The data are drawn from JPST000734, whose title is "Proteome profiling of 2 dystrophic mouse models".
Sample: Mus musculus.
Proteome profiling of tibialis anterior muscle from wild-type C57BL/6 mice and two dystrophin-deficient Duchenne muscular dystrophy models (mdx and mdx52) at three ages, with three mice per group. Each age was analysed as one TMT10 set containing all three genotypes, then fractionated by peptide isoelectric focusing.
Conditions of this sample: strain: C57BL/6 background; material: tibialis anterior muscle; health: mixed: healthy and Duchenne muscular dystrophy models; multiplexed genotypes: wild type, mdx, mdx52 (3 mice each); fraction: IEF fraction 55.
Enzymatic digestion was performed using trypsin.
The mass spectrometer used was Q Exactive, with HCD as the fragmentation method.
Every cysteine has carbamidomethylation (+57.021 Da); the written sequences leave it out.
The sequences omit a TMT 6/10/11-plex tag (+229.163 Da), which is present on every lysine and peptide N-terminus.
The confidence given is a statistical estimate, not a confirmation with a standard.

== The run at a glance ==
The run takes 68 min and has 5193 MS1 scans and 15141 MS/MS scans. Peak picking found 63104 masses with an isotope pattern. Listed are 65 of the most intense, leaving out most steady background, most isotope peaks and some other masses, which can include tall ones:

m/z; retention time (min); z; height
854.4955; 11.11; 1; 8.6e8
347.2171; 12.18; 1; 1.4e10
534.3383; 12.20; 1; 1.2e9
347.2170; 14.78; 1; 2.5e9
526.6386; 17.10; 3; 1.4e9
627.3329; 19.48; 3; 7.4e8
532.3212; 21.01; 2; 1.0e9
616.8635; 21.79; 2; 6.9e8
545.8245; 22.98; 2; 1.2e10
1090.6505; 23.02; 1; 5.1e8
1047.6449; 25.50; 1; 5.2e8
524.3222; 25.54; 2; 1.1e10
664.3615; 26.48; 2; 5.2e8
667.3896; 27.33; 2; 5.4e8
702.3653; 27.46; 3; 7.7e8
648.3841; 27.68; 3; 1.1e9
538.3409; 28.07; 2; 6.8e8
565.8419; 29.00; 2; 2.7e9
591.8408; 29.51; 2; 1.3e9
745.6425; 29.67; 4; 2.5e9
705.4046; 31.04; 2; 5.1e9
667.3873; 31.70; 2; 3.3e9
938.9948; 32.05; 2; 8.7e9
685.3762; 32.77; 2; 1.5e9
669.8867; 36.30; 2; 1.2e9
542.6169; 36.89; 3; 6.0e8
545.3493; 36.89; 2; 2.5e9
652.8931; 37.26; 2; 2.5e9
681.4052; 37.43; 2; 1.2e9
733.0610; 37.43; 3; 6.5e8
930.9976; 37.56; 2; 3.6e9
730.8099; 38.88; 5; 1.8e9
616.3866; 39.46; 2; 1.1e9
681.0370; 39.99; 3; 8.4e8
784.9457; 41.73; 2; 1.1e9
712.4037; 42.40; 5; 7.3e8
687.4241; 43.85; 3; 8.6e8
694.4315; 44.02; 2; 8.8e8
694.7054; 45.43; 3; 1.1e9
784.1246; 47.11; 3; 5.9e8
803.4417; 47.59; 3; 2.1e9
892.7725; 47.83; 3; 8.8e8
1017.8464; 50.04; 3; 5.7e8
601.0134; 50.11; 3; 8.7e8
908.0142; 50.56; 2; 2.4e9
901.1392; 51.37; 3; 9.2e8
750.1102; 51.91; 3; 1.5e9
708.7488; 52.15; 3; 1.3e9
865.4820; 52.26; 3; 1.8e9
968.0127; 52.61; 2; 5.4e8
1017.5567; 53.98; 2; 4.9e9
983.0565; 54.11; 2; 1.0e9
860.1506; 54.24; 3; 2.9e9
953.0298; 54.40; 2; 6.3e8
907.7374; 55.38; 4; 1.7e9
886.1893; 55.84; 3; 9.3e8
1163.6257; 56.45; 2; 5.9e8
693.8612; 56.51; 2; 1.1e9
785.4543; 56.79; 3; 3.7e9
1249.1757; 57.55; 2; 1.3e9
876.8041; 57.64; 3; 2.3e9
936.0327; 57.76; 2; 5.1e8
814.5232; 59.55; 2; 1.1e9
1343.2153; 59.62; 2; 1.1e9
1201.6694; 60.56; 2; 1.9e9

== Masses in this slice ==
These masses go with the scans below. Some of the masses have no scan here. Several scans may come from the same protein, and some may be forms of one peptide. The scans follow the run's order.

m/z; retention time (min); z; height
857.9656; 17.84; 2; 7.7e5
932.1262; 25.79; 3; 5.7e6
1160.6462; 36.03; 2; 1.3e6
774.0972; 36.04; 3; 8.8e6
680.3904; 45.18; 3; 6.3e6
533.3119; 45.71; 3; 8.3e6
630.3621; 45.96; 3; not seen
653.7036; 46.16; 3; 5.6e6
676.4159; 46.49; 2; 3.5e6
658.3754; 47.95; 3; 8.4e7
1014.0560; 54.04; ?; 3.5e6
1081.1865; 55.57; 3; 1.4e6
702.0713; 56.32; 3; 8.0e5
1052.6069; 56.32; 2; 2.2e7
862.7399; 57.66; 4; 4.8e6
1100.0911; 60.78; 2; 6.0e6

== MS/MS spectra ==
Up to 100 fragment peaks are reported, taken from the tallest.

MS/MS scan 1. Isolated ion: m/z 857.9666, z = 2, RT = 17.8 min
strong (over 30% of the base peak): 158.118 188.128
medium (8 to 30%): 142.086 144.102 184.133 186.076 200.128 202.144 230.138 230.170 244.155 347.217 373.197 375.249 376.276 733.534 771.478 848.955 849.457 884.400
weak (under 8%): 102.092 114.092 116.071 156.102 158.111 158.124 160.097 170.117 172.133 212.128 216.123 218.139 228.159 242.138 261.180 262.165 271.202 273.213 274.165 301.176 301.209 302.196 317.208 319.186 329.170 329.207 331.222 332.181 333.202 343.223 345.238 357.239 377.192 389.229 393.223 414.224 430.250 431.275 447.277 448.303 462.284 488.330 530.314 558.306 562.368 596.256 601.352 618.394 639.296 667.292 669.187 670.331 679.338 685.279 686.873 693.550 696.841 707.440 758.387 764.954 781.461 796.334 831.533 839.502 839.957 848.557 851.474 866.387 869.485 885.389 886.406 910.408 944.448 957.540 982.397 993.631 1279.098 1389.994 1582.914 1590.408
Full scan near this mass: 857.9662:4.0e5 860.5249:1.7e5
Peptide call: AEQAEADKK, carrying a calcium ion in place of two protons (+37.947 Da) at an undetermined site
Certainty: 0.40
Protein: Tropomyosin beta chain (Tpm2, P58774) (or a close relative), if the peptide is right
Ions assigned:
376.28: y1+
733.53: y2+
848.56: y3+
301.21: b1+
596.26: b3+
667.29: b4+
796.33: b5+
982.40: b7+
670.33: b8++
831.53: y3-NH3+
273.21: a1+
639.30: a4+
848.96: precursor-H2O++
849.46: precursor-NH3++
230.17: intact tag

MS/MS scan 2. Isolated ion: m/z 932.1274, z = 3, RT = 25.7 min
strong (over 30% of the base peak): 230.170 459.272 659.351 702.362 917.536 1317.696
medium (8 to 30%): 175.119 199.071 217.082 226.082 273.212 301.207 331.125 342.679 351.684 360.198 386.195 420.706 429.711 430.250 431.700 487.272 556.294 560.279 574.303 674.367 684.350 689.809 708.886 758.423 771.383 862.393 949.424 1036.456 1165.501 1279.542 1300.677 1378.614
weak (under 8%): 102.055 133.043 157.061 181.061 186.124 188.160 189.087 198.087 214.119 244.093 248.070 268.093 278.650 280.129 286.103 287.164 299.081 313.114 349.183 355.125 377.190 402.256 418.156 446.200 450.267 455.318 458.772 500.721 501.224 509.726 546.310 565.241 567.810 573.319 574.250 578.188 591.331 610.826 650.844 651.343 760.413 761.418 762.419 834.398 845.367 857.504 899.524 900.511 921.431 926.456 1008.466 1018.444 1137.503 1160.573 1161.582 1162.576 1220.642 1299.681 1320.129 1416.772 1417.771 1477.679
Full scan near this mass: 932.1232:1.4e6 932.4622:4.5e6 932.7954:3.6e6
Peptide call: AEGSQCSSENVVPSTDKPNSSR
Certainty: 0.99
Protein: Alpha-protein kinase 3 (Alpk3, Q924C5)
Ions assigned:
175.12: y1+
349.18: y3+
560.28: y5+
917.54: y6+
459.27: y6++
1220.64: y9+
610.83: y9++
1317.70: y10+
659.35: y10++
1416.77: y11+
708.89: y11++
758.42: y12++
301.21: b1+
430.25: b2+
487.27: b3+
574.30: b4+
702.36: b5+
862.39: b6+
949.42: b7+
1036.46: b8+
1165.50: b9+
1279.54: b10+
1378.61: b11+
1477.68: b12+
446.20: y4-NH3+
899.52: y6-H2O+
900.51: y6-NH3+
450.27: y6-H2O++
1299.68: y10-H2O+
1300.68: y10-NH3+
650.84: y10-NH3++
556.29: b4-H2O+
684.35: b5-H2O+
845.37: b6-NH3+
1018.44: b8-H2O+
273.21: a1+
402.26: a2+
546.31: a4+
674.37: a5+
834.40: a6+
921.43: a7+
1008.47: a8+
1137.50: a9+
926.46: precursor-NH3+++
186.12: int. NV-CO
189.09: int. ST
199.07: int. SE-H2O
214.12: int. NV
217.08: int. SE
226.08: int. EN-H2O
244.09: int. EN
248.07: int. CS
313.11: int. SEN-H2O
331.13: int. SEN
418.16: int. SSEN
455.32: int. KP
102.06: imm E
133.04: imm C(cam)
230.17: intact tag
651.34: y10-NH3++ M+1
1417.77: y11+ M+1

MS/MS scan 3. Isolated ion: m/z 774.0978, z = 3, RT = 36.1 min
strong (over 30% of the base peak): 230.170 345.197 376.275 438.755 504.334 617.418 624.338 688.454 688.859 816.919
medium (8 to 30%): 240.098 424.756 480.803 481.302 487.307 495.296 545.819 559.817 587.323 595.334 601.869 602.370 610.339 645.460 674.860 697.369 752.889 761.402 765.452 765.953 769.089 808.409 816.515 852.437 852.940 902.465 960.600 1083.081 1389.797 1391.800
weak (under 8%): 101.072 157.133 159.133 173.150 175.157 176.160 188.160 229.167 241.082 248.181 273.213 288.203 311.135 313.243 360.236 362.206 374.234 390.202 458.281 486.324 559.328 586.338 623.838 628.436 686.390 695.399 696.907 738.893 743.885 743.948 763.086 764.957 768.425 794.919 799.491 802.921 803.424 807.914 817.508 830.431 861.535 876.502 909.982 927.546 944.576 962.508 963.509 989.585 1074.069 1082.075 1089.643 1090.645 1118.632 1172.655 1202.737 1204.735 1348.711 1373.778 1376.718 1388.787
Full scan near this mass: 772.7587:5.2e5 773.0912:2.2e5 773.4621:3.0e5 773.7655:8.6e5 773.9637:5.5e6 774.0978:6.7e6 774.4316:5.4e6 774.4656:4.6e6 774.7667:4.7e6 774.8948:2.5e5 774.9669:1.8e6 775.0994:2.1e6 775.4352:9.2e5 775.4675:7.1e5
Peptide call: CKQ(+0.98)LEEEQQALQK
Certainty: 0.99
Protein: Tropomyosin beta chain (Tpm2, P58774)
Ions assigned:
376.28: y1+
504.33: y2+
617.42: y3+
688.45: y4+
816.52: y5+
944.58: y6+
390.20: b1+
374.23: b2++
876.50: b3+
438.76: b3++
989.59: b4+
495.30: b4++
1118.63: b5+
559.82: b5++
624.34: b6++
1376.72: b7+
688.86: b7++
752.89: b8++
816.92: b9++
852.44: b10++
486.32: y2-H2O+
487.31: y2-NH3+
799.49: y5-NH3+
927.55: y6-NH3+
743.89: b8-H2O++
807.91: b9-H2O++
808.41: b9-NH3++
362.21: a1+
1348.71: a7+
768.43: precursor-NH3+++
101.07: imm Q
230.17: intact tag
852.94: b10++ M+1

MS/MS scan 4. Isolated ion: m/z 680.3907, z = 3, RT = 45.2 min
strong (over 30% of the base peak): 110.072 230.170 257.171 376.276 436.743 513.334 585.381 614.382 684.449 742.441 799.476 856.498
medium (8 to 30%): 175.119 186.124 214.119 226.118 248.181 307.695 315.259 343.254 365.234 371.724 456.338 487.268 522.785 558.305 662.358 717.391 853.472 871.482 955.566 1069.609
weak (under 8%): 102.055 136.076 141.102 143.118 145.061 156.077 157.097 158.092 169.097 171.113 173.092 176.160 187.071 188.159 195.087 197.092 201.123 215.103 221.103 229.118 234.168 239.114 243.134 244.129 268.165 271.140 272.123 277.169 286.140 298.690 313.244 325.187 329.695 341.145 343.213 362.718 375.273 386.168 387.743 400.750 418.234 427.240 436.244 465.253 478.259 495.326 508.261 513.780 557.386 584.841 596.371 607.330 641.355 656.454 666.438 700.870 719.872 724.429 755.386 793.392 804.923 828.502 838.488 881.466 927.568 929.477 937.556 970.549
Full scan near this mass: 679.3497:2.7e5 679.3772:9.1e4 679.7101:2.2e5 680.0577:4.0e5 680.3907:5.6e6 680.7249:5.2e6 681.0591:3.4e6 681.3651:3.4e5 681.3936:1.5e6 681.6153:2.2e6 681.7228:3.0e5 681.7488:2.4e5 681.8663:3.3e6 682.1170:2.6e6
Peptide call: ILEVN(+0.98)GVNVEGATHK
Certainty: 0.99
Protein: Sorting nexin-27 (Snx27, Q3UHD6)
Ions assigned:
376.28: y1+
513.33: y2+
257.17: y2++
614.38: y3+
307.70: y3++
343.21: y4++
742.44: y5+
371.72: y5++
871.48: y6+
436.24: y6++
970.55: y7+
343.25: b1+
456.34: b2+
585.38: b3+
684.45: b4+
799.48: b5+
856.50: b6+
955.57: b7+
1069.61: b8+
495.33: y2-H2O+
596.37: y3-H2O+
298.69: y3-H2O++
724.43: y5-H2O+
362.72: y5-H2O++
853.47: y6-H2O+
427.24: y6-H2O++
666.44: b4-H2O+
838.49: b6-H2O+
937.56: b7-H2O+
315.26: a1+
557.39: a3+
656.45: a4+
828.50: a6+
927.57: a7+
157.10: int. GV
173.09: int. AT
186.12: int. VN-CO
187.07: int. EG
201.12: int. EV-CO
214.12: int. VN
215.10: int. VN(+0.98)
221.10: int. TH-H2O
229.12: int. EV
239.11: int. TH
243.13: int. LE
271.14: int. GVN
272.12: int. VN(+0.98)G
286.14: int. VEG
386.17: int. N(+0.98)GVN
102.06: imm E
110.07: imm H
230.17: intact tag

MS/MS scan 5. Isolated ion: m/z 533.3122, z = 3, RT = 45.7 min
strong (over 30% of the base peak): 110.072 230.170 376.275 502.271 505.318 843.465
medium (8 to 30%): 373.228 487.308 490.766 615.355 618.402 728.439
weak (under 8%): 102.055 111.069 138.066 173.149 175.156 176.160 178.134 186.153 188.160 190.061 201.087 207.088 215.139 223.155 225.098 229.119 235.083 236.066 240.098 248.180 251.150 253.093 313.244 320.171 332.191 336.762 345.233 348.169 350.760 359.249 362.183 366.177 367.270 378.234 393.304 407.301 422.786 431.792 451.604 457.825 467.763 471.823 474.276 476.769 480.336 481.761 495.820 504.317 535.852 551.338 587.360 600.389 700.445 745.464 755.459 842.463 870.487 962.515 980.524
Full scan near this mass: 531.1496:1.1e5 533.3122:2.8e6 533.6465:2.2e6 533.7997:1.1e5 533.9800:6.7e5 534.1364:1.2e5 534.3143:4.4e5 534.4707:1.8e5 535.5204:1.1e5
Peptide call: E(+14.02)ELLDHLEK
Certainty: 0.90
Protein: Tropomodulin-1 (Tmod1, P49813)
Ions assigned:
376.28: y1+
505.32: y2+
618.40: y3+
755.46: y4+
378.23: y4++
870.49: y5+
373.23: b1+
502.27: b2+
615.36: b3+
728.44: b4+
843.47: b5+
980.52: b6+
490.77: b6++
359.25: y1-NH3+
487.31: y2-H2O+
600.39: y3-H2O+
962.52: b6-H2O+
481.76: b6-H2O++
345.23: a1+
474.28: a2+
587.36: a3+
700.45: a4+
223.16: int. HL-CO
225.10: int. DH-CO
229.12: int. LD
251.15: int. HL
253.09: int. DH
366.18: int. LDH
102.06: imm E
110.07: imm H
230.17: intact tag

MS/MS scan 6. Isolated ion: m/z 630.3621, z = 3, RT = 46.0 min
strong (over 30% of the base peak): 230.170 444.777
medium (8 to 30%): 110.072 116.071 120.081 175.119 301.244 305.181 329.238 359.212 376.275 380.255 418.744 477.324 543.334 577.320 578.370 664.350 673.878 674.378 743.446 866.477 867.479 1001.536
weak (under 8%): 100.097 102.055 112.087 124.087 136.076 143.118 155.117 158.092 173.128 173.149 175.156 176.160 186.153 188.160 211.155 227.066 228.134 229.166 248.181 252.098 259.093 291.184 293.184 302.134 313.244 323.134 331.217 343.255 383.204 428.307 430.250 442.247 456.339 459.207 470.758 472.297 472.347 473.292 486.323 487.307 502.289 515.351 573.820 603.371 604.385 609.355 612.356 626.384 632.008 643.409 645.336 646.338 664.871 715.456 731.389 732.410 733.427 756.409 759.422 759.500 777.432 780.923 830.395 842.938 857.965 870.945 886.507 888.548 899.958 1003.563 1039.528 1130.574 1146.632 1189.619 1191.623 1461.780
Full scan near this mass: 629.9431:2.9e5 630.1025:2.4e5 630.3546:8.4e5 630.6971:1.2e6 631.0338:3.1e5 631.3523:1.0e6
Peptide call: VVDSIE(+14.02)DEVQKR
Certainty: 0.90
Protein: Phenylalanine--tRNA ligase alpha subunit (Farsa, Q8C0C7)
Ions assigned:
175.12: y1+
759.50: y4+
380.26: y4++
888.55: y5+
444.78: y5++
502.29: y6++
1146.63: y7+
573.82: y7++
673.88: y9++
1461.78: y10+
731.39: y10++
780.92: y11++
329.24: b1+
428.31: b2+
543.33: b3+
743.45: b5+
886.51: b6+
1001.54: b7+
1130.57: b8+
158.09: y1-NH3+
515.35: y2-NH3+
643.41: y3-NH3+
664.87: y9-H2O++
612.36: b4-H2O+
301.24: a1+
715.46: a5+
302.13: int. VDS
459.21: int. DSIE(+14.02)
102.06: imm E
112.09: imm R-NH3
230.17: intact tag
674.38: y9++ M+1

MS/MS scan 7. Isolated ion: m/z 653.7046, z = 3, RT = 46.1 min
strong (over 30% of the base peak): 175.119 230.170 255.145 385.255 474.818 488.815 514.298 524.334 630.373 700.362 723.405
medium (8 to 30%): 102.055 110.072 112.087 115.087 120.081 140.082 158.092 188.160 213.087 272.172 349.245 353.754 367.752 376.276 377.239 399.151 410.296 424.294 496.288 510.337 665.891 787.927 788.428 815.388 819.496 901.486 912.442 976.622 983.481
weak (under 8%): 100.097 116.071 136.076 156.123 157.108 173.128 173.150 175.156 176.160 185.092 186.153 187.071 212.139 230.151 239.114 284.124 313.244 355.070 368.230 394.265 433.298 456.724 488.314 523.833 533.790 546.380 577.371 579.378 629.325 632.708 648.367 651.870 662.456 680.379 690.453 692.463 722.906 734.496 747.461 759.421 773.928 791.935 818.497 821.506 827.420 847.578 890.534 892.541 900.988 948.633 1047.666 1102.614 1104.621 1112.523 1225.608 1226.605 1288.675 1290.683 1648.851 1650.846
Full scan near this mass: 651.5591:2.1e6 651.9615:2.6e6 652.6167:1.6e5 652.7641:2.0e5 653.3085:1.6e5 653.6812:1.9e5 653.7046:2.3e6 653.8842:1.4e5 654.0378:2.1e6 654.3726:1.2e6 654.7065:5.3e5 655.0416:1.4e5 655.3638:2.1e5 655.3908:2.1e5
Peptide call: FKLEAPDADELPR
Certainty: 0.99
Protein: Aconitate hydratase, mitochondrial (Aco2, Q99KI0)
Ions assigned:
175.12: y1+
272.17: y2+
385.26: y3+
514.30: y4+
629.33: y5+
700.36: y6+
815.39: y7+
912.44: y8+
456.72: y8++
983.48: y9+
1112.52: y10+
1225.61: y11+
791.94: y12++
377.24: b1+
734.50: b2+
367.75: b2++
847.58: b3+
424.29: b3++
976.62: b4+
488.82: b4++
1047.67: b5+
524.33: b5++
630.37: b7++
665.89: b8++
723.41: b9++
787.93: b10++
157.11: y1-H2O+
158.09: y1-NH3+
255.15: y2-NH3+
368.23: y3-NH3+
496.29: y4-H2O+
349.25: a1+
948.63: a4+
185.09: int. PD-CO
187.07: int. DA
213.09: int. PD
284.12: int. APD
399.15: int. PDAD
102.06: imm E
112.09: imm R-NH3
120.08: imm F
230.17: intact tag
788.43: b10++ M+1
1226.61: y11+ M+1

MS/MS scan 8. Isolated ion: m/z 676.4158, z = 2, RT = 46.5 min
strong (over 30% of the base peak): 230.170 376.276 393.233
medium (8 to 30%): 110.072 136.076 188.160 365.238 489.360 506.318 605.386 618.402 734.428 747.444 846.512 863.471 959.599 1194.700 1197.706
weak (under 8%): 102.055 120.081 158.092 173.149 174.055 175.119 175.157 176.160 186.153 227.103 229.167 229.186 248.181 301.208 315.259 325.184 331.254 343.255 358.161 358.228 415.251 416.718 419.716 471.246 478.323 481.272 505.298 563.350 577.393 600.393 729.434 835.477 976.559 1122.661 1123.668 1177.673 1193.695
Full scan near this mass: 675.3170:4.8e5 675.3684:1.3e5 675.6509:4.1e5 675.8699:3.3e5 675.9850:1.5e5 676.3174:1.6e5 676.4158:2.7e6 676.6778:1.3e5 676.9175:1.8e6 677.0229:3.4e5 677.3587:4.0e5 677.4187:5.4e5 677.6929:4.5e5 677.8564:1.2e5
Peptide call: YLVEEIK
Certainty: 0.99
Protein: Cysteine sulfinic acid decarboxylase (Csad, Q9DBE0)
Ions assigned:
376.28: y1+
489.36: y2+
618.40: y3+
747.44: y4+
846.51: y5+
959.60: y6+
393.23: b1+
506.32: b2+
605.39: b3+
734.43: b4+
863.47: b5+
976.56: b6+
600.39: y3-H2O+
729.43: y4-H2O+
415.25: y5-NH3++
365.24: a1+
478.32: a2+
577.39: a3+
835.48: a5+
358.16: int. VEE
471.25: int. LVEE
102.06: imm E
136.08: imm Y
230.17: intact tag

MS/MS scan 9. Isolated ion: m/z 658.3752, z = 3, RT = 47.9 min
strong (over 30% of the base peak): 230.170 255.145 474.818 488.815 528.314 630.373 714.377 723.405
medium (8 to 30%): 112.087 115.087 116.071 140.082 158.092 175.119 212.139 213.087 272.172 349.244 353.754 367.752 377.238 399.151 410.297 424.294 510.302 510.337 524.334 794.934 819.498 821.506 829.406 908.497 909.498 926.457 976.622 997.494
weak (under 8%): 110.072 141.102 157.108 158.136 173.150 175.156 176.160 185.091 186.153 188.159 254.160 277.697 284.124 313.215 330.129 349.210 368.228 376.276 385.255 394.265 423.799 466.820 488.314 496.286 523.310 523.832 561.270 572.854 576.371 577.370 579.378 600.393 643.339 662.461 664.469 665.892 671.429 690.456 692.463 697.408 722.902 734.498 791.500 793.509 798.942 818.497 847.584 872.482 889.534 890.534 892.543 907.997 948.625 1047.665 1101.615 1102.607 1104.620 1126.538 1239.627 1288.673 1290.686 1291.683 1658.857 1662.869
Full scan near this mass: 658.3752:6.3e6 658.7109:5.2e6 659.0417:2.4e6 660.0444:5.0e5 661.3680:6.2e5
Against scan 7, the neutral mass is about 14.01 Da heavier. Shared peaks include scan 7's b5+, b5++, b7++, b8++, b9++, y1+, y2+ and y3+. Moved by the same mass, divided by the ion's charge: that scan's b10++ to 794.93, y4+ to 528.31, y5+ to 643.34, y6+ to 714.38, y7+ to 829.41.
Peptide call: FKLEAPDADE(+14.02)LPR
Certainty: 0.90
Protein: Aconitate hydratase, mitochondrial (Aco2, Q99KI0)
Ions assigned:
175.12: y1+
272.17: y2+
385.26: y3+
528.31: y4+
643.34: y5+
714.38: y6+
829.41: y7+
926.46: y8+
997.49: y9+
1126.54: y10+
1239.63: y11+
798.94: y12++
377.24: b1+
734.50: b2+
367.75: b2++
847.58: b3+
424.29: b3++
976.62: b4+
488.82: b4++
1047.67: b5+
524.33: b5++
572.85: b6++
630.37: b7++
665.89: b8++
723.41: b9++
794.93: b10++
157.11: y1-H2O+
158.09: y1-NH3+
254.16: y2-H2O+
255.15: y2-NH3+
368.23: y3-NH3+
510.30: y4-H2O+
349.24: a1+
948.63: a4+
185.09: int. PD-CO
213.09: int. PD
284.12: int. APD
330.13: int. ADE(+14.02)
399.15: int. PDAD
600.39: int. KLE
671.43: int. KLEA
112.09: imm R-NH3
230.17: intact tag

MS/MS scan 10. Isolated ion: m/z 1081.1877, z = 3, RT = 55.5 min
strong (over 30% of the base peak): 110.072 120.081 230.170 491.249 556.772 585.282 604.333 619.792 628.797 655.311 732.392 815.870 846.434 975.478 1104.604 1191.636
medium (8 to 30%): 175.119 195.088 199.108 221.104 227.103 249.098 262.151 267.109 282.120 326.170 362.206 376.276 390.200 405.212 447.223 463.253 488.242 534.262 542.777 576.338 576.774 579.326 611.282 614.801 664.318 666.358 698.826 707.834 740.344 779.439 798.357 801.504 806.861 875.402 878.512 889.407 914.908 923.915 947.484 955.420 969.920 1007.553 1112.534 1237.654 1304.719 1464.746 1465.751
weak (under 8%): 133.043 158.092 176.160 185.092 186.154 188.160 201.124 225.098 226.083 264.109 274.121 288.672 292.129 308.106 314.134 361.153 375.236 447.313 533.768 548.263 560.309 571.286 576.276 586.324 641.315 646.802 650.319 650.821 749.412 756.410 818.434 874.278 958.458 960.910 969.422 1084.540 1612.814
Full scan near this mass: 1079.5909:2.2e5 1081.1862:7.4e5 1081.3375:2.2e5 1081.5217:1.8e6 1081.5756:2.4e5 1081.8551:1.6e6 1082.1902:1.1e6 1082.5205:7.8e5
Peptide call: CTIQNEHGSASTDFCLSPEVLSGFISR
Certainty: 0.99
Protein: Alpha-protein kinase 3 (Alpk3, Q924C5)
Ions assigned:
175.12: y1+
262.15: y2+
375.24: y3+
579.33: y5+
666.36: y6+
779.44: y7+
878.51: y8+
1007.55: y9+
1104.60: y10+
1191.64: y11+
1304.72: y12+
1464.75: y13+
390.20: b1+
491.25: b2+
604.33: b3+
732.39: b4+
846.43: b5+
975.48: b6+
1112.53: b7+
556.77: b7++
585.28: b8++
628.80: b9++
664.32: b10++
707.83: b11++
815.87: b13++
889.41: b14++
969.42: b15++
158.09: y1-NH3+
586.32: b3-H2O+
958.46: b6-NH3+
548.26: b7-NH3++
576.28: b8-H2O++
576.77: b8-NH3++
619.79: b9-H2O++
655.31: b10-H2O++
698.83: b11-H2O++
806.86: b13-H2O++
960.91: b15-NH3++
362.21: a1+
463.25: a2+
576.34: a3+
947.48: a6+
1084.54: a7+
185.09: int. SP
195.09: int. HG
199.11: int. PE-CO
201.12: int. LS
227.10: int. PE
249.10: int. EH-H2O
264.11: int. HGS-H2O
267.11: int. EH
274.12: int. CL
282.12: int. HGS
292.13: int. SGF
308.11: int. FC
314.13: int. SPE
326.17: int. PEV
361.15: int. CLS
405.21: int. LSGF
110.07: imm H
120.08: imm F
133.04: imm C(cam)
230.17: intact tag
969.92: b15++ M+1
1465.75: y13+ M+1

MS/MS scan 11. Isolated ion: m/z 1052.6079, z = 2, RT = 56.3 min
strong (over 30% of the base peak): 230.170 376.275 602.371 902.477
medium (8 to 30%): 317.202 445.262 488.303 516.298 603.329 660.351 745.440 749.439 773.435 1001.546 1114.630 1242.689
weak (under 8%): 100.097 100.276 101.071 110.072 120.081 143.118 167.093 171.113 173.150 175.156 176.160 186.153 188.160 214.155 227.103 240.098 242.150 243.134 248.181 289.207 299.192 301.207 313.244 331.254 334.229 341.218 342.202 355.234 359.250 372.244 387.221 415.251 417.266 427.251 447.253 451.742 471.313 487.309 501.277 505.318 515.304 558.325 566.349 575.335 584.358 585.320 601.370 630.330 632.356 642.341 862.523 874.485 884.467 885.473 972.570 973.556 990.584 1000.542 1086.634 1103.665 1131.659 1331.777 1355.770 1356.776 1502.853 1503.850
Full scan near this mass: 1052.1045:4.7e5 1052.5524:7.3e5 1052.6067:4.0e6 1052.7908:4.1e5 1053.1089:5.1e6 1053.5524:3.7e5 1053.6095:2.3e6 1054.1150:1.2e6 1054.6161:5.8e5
Peptide call: SQASGIEVIQLFPEK
Certainty: 0.99
Protein: Apoptosis-inducing factor 1, mitochondrial (Aifm1, Q9Z0X1)
Ions assigned:
376.28: y1+
505.32: y2+
602.37: y3+
749.44: y4+
862.52: y5+
990.58: y6+
1103.67: y7+
1331.78: y9+
317.20: b1+
445.26: b2+
516.30: b3+
603.33: b4+
660.35: b5+
773.44: b6+
902.48: b7+
1001.55: b8+
1114.63: b9+
1242.69: b10+
1355.77: b11+
1502.85: b12+
359.25: y1-NH3+
487.31: y2-H2O+
584.36: y3-H2O+
972.57: y6-H2O+
973.56: y6-NH3+
1086.63: y7-NH3+
427.25: b2-H2O+
585.32: b4-H2O+
642.34: b5-H2O+
884.47: b7-H2O+
289.21: a1+
417.27: a2+
488.30: a3+
575.34: a4+
632.36: a5+
745.44: a6+
874.49: a7+
143.12: int. GI-CO
171.11: int. GI
214.16: int. IQ-CO
227.10: int. PE
242.15: int. IQ
243.13: int. IE
341.22: int. VIQ
342.20: int. IEV
355.23: int. IQL
101.07: imm Q
120.08: imm F
230.17: intact tag
885.47: b7-H2O+ M+1

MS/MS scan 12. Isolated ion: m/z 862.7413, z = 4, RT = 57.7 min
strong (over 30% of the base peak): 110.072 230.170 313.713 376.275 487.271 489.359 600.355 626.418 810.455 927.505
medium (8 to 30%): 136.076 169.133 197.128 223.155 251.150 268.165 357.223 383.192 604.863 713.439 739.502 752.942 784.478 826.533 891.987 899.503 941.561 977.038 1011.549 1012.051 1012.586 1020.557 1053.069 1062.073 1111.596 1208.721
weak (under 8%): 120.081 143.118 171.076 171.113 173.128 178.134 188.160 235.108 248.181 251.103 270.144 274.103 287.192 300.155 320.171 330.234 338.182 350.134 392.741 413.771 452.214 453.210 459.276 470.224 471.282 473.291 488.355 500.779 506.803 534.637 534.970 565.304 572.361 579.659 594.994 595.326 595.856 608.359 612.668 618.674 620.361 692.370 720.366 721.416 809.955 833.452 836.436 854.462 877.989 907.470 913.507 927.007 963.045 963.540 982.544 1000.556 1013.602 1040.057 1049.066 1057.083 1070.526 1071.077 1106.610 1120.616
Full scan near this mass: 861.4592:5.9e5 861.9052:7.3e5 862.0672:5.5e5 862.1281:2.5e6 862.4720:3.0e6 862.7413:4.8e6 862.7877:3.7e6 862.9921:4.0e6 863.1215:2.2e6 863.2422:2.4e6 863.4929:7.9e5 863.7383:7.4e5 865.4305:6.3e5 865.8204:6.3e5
Peptide call: GAEILADTFKDYAVSTVPVADSLHLK
Certainty: 0.99
Protein: N(G),N(G)-dimethylarginine dimethylaminohydrolase 1 (Ddah1, Q9CWS0)
Ions assigned:
376.28: y1+
489.36: y2+
626.42: y3+
313.71: y3++
739.50: y4+
826.53: y5+
413.77: y5++
941.56: y6+
471.28: y6++
506.80: y7++
1208.72: y9+
604.86: y9++
287.19: b1+
487.27: b3+
600.36: b4+
713.44: b5+
784.48: b6+
899.50: b7+
1000.56: b8+
752.94: b10++
810.46: b11++
891.99: b12++
927.51: b13++
977.04: b14++
1020.56: b15++
1071.08: b16++
1120.62: b17++
595.86: y9-H2O++
982.54: b8-H2O+
1011.55: b15-H2O++
1012.05: b15-NH3++
1062.07: b16-H2O++
330.23: a2+
459.28: a3+
572.36: a4+
143.12: int. AV-CO
169.13: int. VP-CO
171.11: int. AV
197.13: int. VP
223.16: int. LH-CO
235.11: int. YA
251.15: int. LH
268.17: int. PVA
274.10: int. ADS
300.16: int. LAD
320.17: int. SLH-H2O
338.18: int. SLH
350.13: int. DYA
383.19: int. PVAD
453.21: int. DSLH
470.22: int. PVADS
473.29: int. KD
620.36: int. FKD
110.07: imm H
120.08: imm F
136.08: imm Y
230.17: intact tag

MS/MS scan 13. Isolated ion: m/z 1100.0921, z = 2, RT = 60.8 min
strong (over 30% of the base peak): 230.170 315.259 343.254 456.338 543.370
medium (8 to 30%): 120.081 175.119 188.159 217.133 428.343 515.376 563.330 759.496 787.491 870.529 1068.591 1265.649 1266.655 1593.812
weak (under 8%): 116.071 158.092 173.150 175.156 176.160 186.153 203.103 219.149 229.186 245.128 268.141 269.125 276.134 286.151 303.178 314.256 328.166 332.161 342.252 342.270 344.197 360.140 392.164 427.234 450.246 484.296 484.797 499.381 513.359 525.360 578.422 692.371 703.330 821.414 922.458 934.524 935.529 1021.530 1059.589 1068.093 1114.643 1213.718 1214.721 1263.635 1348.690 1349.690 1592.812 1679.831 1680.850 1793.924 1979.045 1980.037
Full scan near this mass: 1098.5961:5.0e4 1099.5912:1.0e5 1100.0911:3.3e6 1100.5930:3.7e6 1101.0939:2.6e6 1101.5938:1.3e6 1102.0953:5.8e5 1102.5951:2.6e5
Peptide call: LLSPFM(+15.99)PFVTEELFQR
Certainty: 0.99
Protein: Valine--tRNA ligase (Vars1, Q9Z1Q9)
Ions assigned:
175.12: y1+
303.18: y2+
450.25: y3+
563.33: y4+
692.37: y5+
821.41: y6+
922.46: y7+
1021.53: y8+
1265.65: y10+
343.25: b1+
456.34: b2+
543.37: b3+
787.49: b5+
934.52: b6+
158.09: y1-NH3+
286.15: y2-NH3+
1348.69: y11-CH4SO+
1592.81: y13-CH4SO+
1679.83: y14-CH4SO+
525.36: b3-H2O+
870.53: b6-CH4SO+
1114.64: b8-CH4SO+
1213.72: b9-CH4SO+
315.26: a1+
428.34: a2+
515.38: a3+
759.50: a5+
1068.09: precursor-CH4SO++
217.13: int. PF-CO
245.13: int. PF
276.13: int. FQ
332.16: int. SPF
344.20: int. PFV
360.14: int. TEE
392.16: int. PFM(+15.99)
703.33: int. PFVTEE
120.08: imm F
230.17: intact tag
935.53: b6+ M+1
1068.59: precursor-CH4SO++ M+1
1214.72: b9-CH4SO+ M+1
1266.66: y10+ M+1
1349.69: y11-CH4SO+ M+1
1593.81: y13-CH4SO+ M+1

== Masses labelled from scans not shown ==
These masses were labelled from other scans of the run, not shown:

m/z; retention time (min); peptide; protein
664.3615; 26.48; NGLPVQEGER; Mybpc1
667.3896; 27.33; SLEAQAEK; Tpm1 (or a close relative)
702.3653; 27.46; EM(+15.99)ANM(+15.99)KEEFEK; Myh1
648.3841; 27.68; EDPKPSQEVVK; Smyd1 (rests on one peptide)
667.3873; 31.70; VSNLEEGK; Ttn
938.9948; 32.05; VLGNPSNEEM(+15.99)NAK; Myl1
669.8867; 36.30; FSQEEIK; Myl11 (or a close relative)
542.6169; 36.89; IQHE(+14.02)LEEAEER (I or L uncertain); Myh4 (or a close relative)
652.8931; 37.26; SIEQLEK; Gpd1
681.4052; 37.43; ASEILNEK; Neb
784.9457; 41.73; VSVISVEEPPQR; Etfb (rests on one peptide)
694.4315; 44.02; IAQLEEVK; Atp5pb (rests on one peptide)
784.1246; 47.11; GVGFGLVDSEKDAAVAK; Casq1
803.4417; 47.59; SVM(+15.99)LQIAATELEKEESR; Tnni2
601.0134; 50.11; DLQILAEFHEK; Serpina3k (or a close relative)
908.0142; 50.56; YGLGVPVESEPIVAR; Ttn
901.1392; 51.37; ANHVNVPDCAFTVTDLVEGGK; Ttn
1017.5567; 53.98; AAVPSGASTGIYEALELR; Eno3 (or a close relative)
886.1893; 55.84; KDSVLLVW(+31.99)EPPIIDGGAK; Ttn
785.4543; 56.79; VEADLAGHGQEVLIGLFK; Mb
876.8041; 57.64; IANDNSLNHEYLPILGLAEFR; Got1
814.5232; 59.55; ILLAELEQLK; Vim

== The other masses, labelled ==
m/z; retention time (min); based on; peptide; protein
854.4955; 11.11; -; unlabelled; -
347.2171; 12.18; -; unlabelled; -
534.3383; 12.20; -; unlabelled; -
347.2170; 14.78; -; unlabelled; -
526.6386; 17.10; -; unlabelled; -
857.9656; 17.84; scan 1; AEQAEADKK plus a calcium ion in place of two protons (+37.947 Da), site not determined (only a guess); Tpm2 (or a close relative), if the peptide is right
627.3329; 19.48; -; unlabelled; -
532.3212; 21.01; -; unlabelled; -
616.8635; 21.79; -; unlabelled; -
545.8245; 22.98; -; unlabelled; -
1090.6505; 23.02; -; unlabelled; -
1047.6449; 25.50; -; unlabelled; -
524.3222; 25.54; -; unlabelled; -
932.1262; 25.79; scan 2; AEGSQCSSENVVPSTDKPNSSR; Alpk3
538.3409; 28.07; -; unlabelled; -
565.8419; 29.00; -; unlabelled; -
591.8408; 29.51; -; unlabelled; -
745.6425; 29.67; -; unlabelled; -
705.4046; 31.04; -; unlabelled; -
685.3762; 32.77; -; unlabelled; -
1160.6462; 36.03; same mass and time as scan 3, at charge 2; CKQ(+0.98)LEEEQQALQK; Tpm2
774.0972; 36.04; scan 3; CKQ(+0.98)LEEEQQALQK; Tpm2
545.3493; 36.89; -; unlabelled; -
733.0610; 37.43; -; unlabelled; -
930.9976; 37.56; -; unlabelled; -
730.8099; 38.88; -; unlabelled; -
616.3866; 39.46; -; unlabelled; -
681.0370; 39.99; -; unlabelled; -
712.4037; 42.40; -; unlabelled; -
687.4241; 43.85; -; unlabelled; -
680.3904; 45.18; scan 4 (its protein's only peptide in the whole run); ILEVN(+0.98)GVNVEGATHK; Snx27 (rests on one peptide)
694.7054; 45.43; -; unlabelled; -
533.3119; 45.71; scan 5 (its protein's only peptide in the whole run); E(+14.02)ELLDHLEK; Tmod1 (rests on one peptide)
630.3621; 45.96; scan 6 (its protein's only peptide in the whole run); VVDSIE(+14.02)DEVQKR; Farsa (rests on one peptide)
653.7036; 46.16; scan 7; FKLEAPDADELPR; Aco2
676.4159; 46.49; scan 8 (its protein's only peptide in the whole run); YLVEEIK; Csad (rests on one peptide)
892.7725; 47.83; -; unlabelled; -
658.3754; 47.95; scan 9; FKLEAPDADE(+14.02)LPR; Aco2
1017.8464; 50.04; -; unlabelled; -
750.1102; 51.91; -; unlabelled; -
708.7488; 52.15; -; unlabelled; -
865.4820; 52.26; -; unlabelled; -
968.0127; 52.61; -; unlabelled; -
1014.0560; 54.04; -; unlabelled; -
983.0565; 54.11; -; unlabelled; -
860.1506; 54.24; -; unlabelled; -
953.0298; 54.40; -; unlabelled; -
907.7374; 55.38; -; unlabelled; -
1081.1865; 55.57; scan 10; CTIQNEHGSASTDFCLSPEVLSGFISR; Alpk3
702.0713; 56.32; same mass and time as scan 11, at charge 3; SQASGIEVIQLFPEK; Aifm1
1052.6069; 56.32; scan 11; SQASGIEVIQLFPEK; Aifm1
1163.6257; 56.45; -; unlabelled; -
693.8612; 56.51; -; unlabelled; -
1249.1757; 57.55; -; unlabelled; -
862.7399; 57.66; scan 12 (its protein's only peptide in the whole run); GAEILADTFKDYAVSTVPVADSLHLK; Ddah1 (rests on one peptide)
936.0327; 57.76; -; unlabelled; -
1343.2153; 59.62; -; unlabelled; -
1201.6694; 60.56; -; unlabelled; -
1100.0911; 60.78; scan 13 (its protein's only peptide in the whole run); LLSPFM(+15.99)PFVTEELFQR; Vars1 (rests on one peptide)

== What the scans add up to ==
- Scans 2 and 10: 2 peptides of Alpha-protein kinase 3 (Alpk3, Q924C5). These scans cover residues 336-357 and 1323-1349 of its 1680 residues.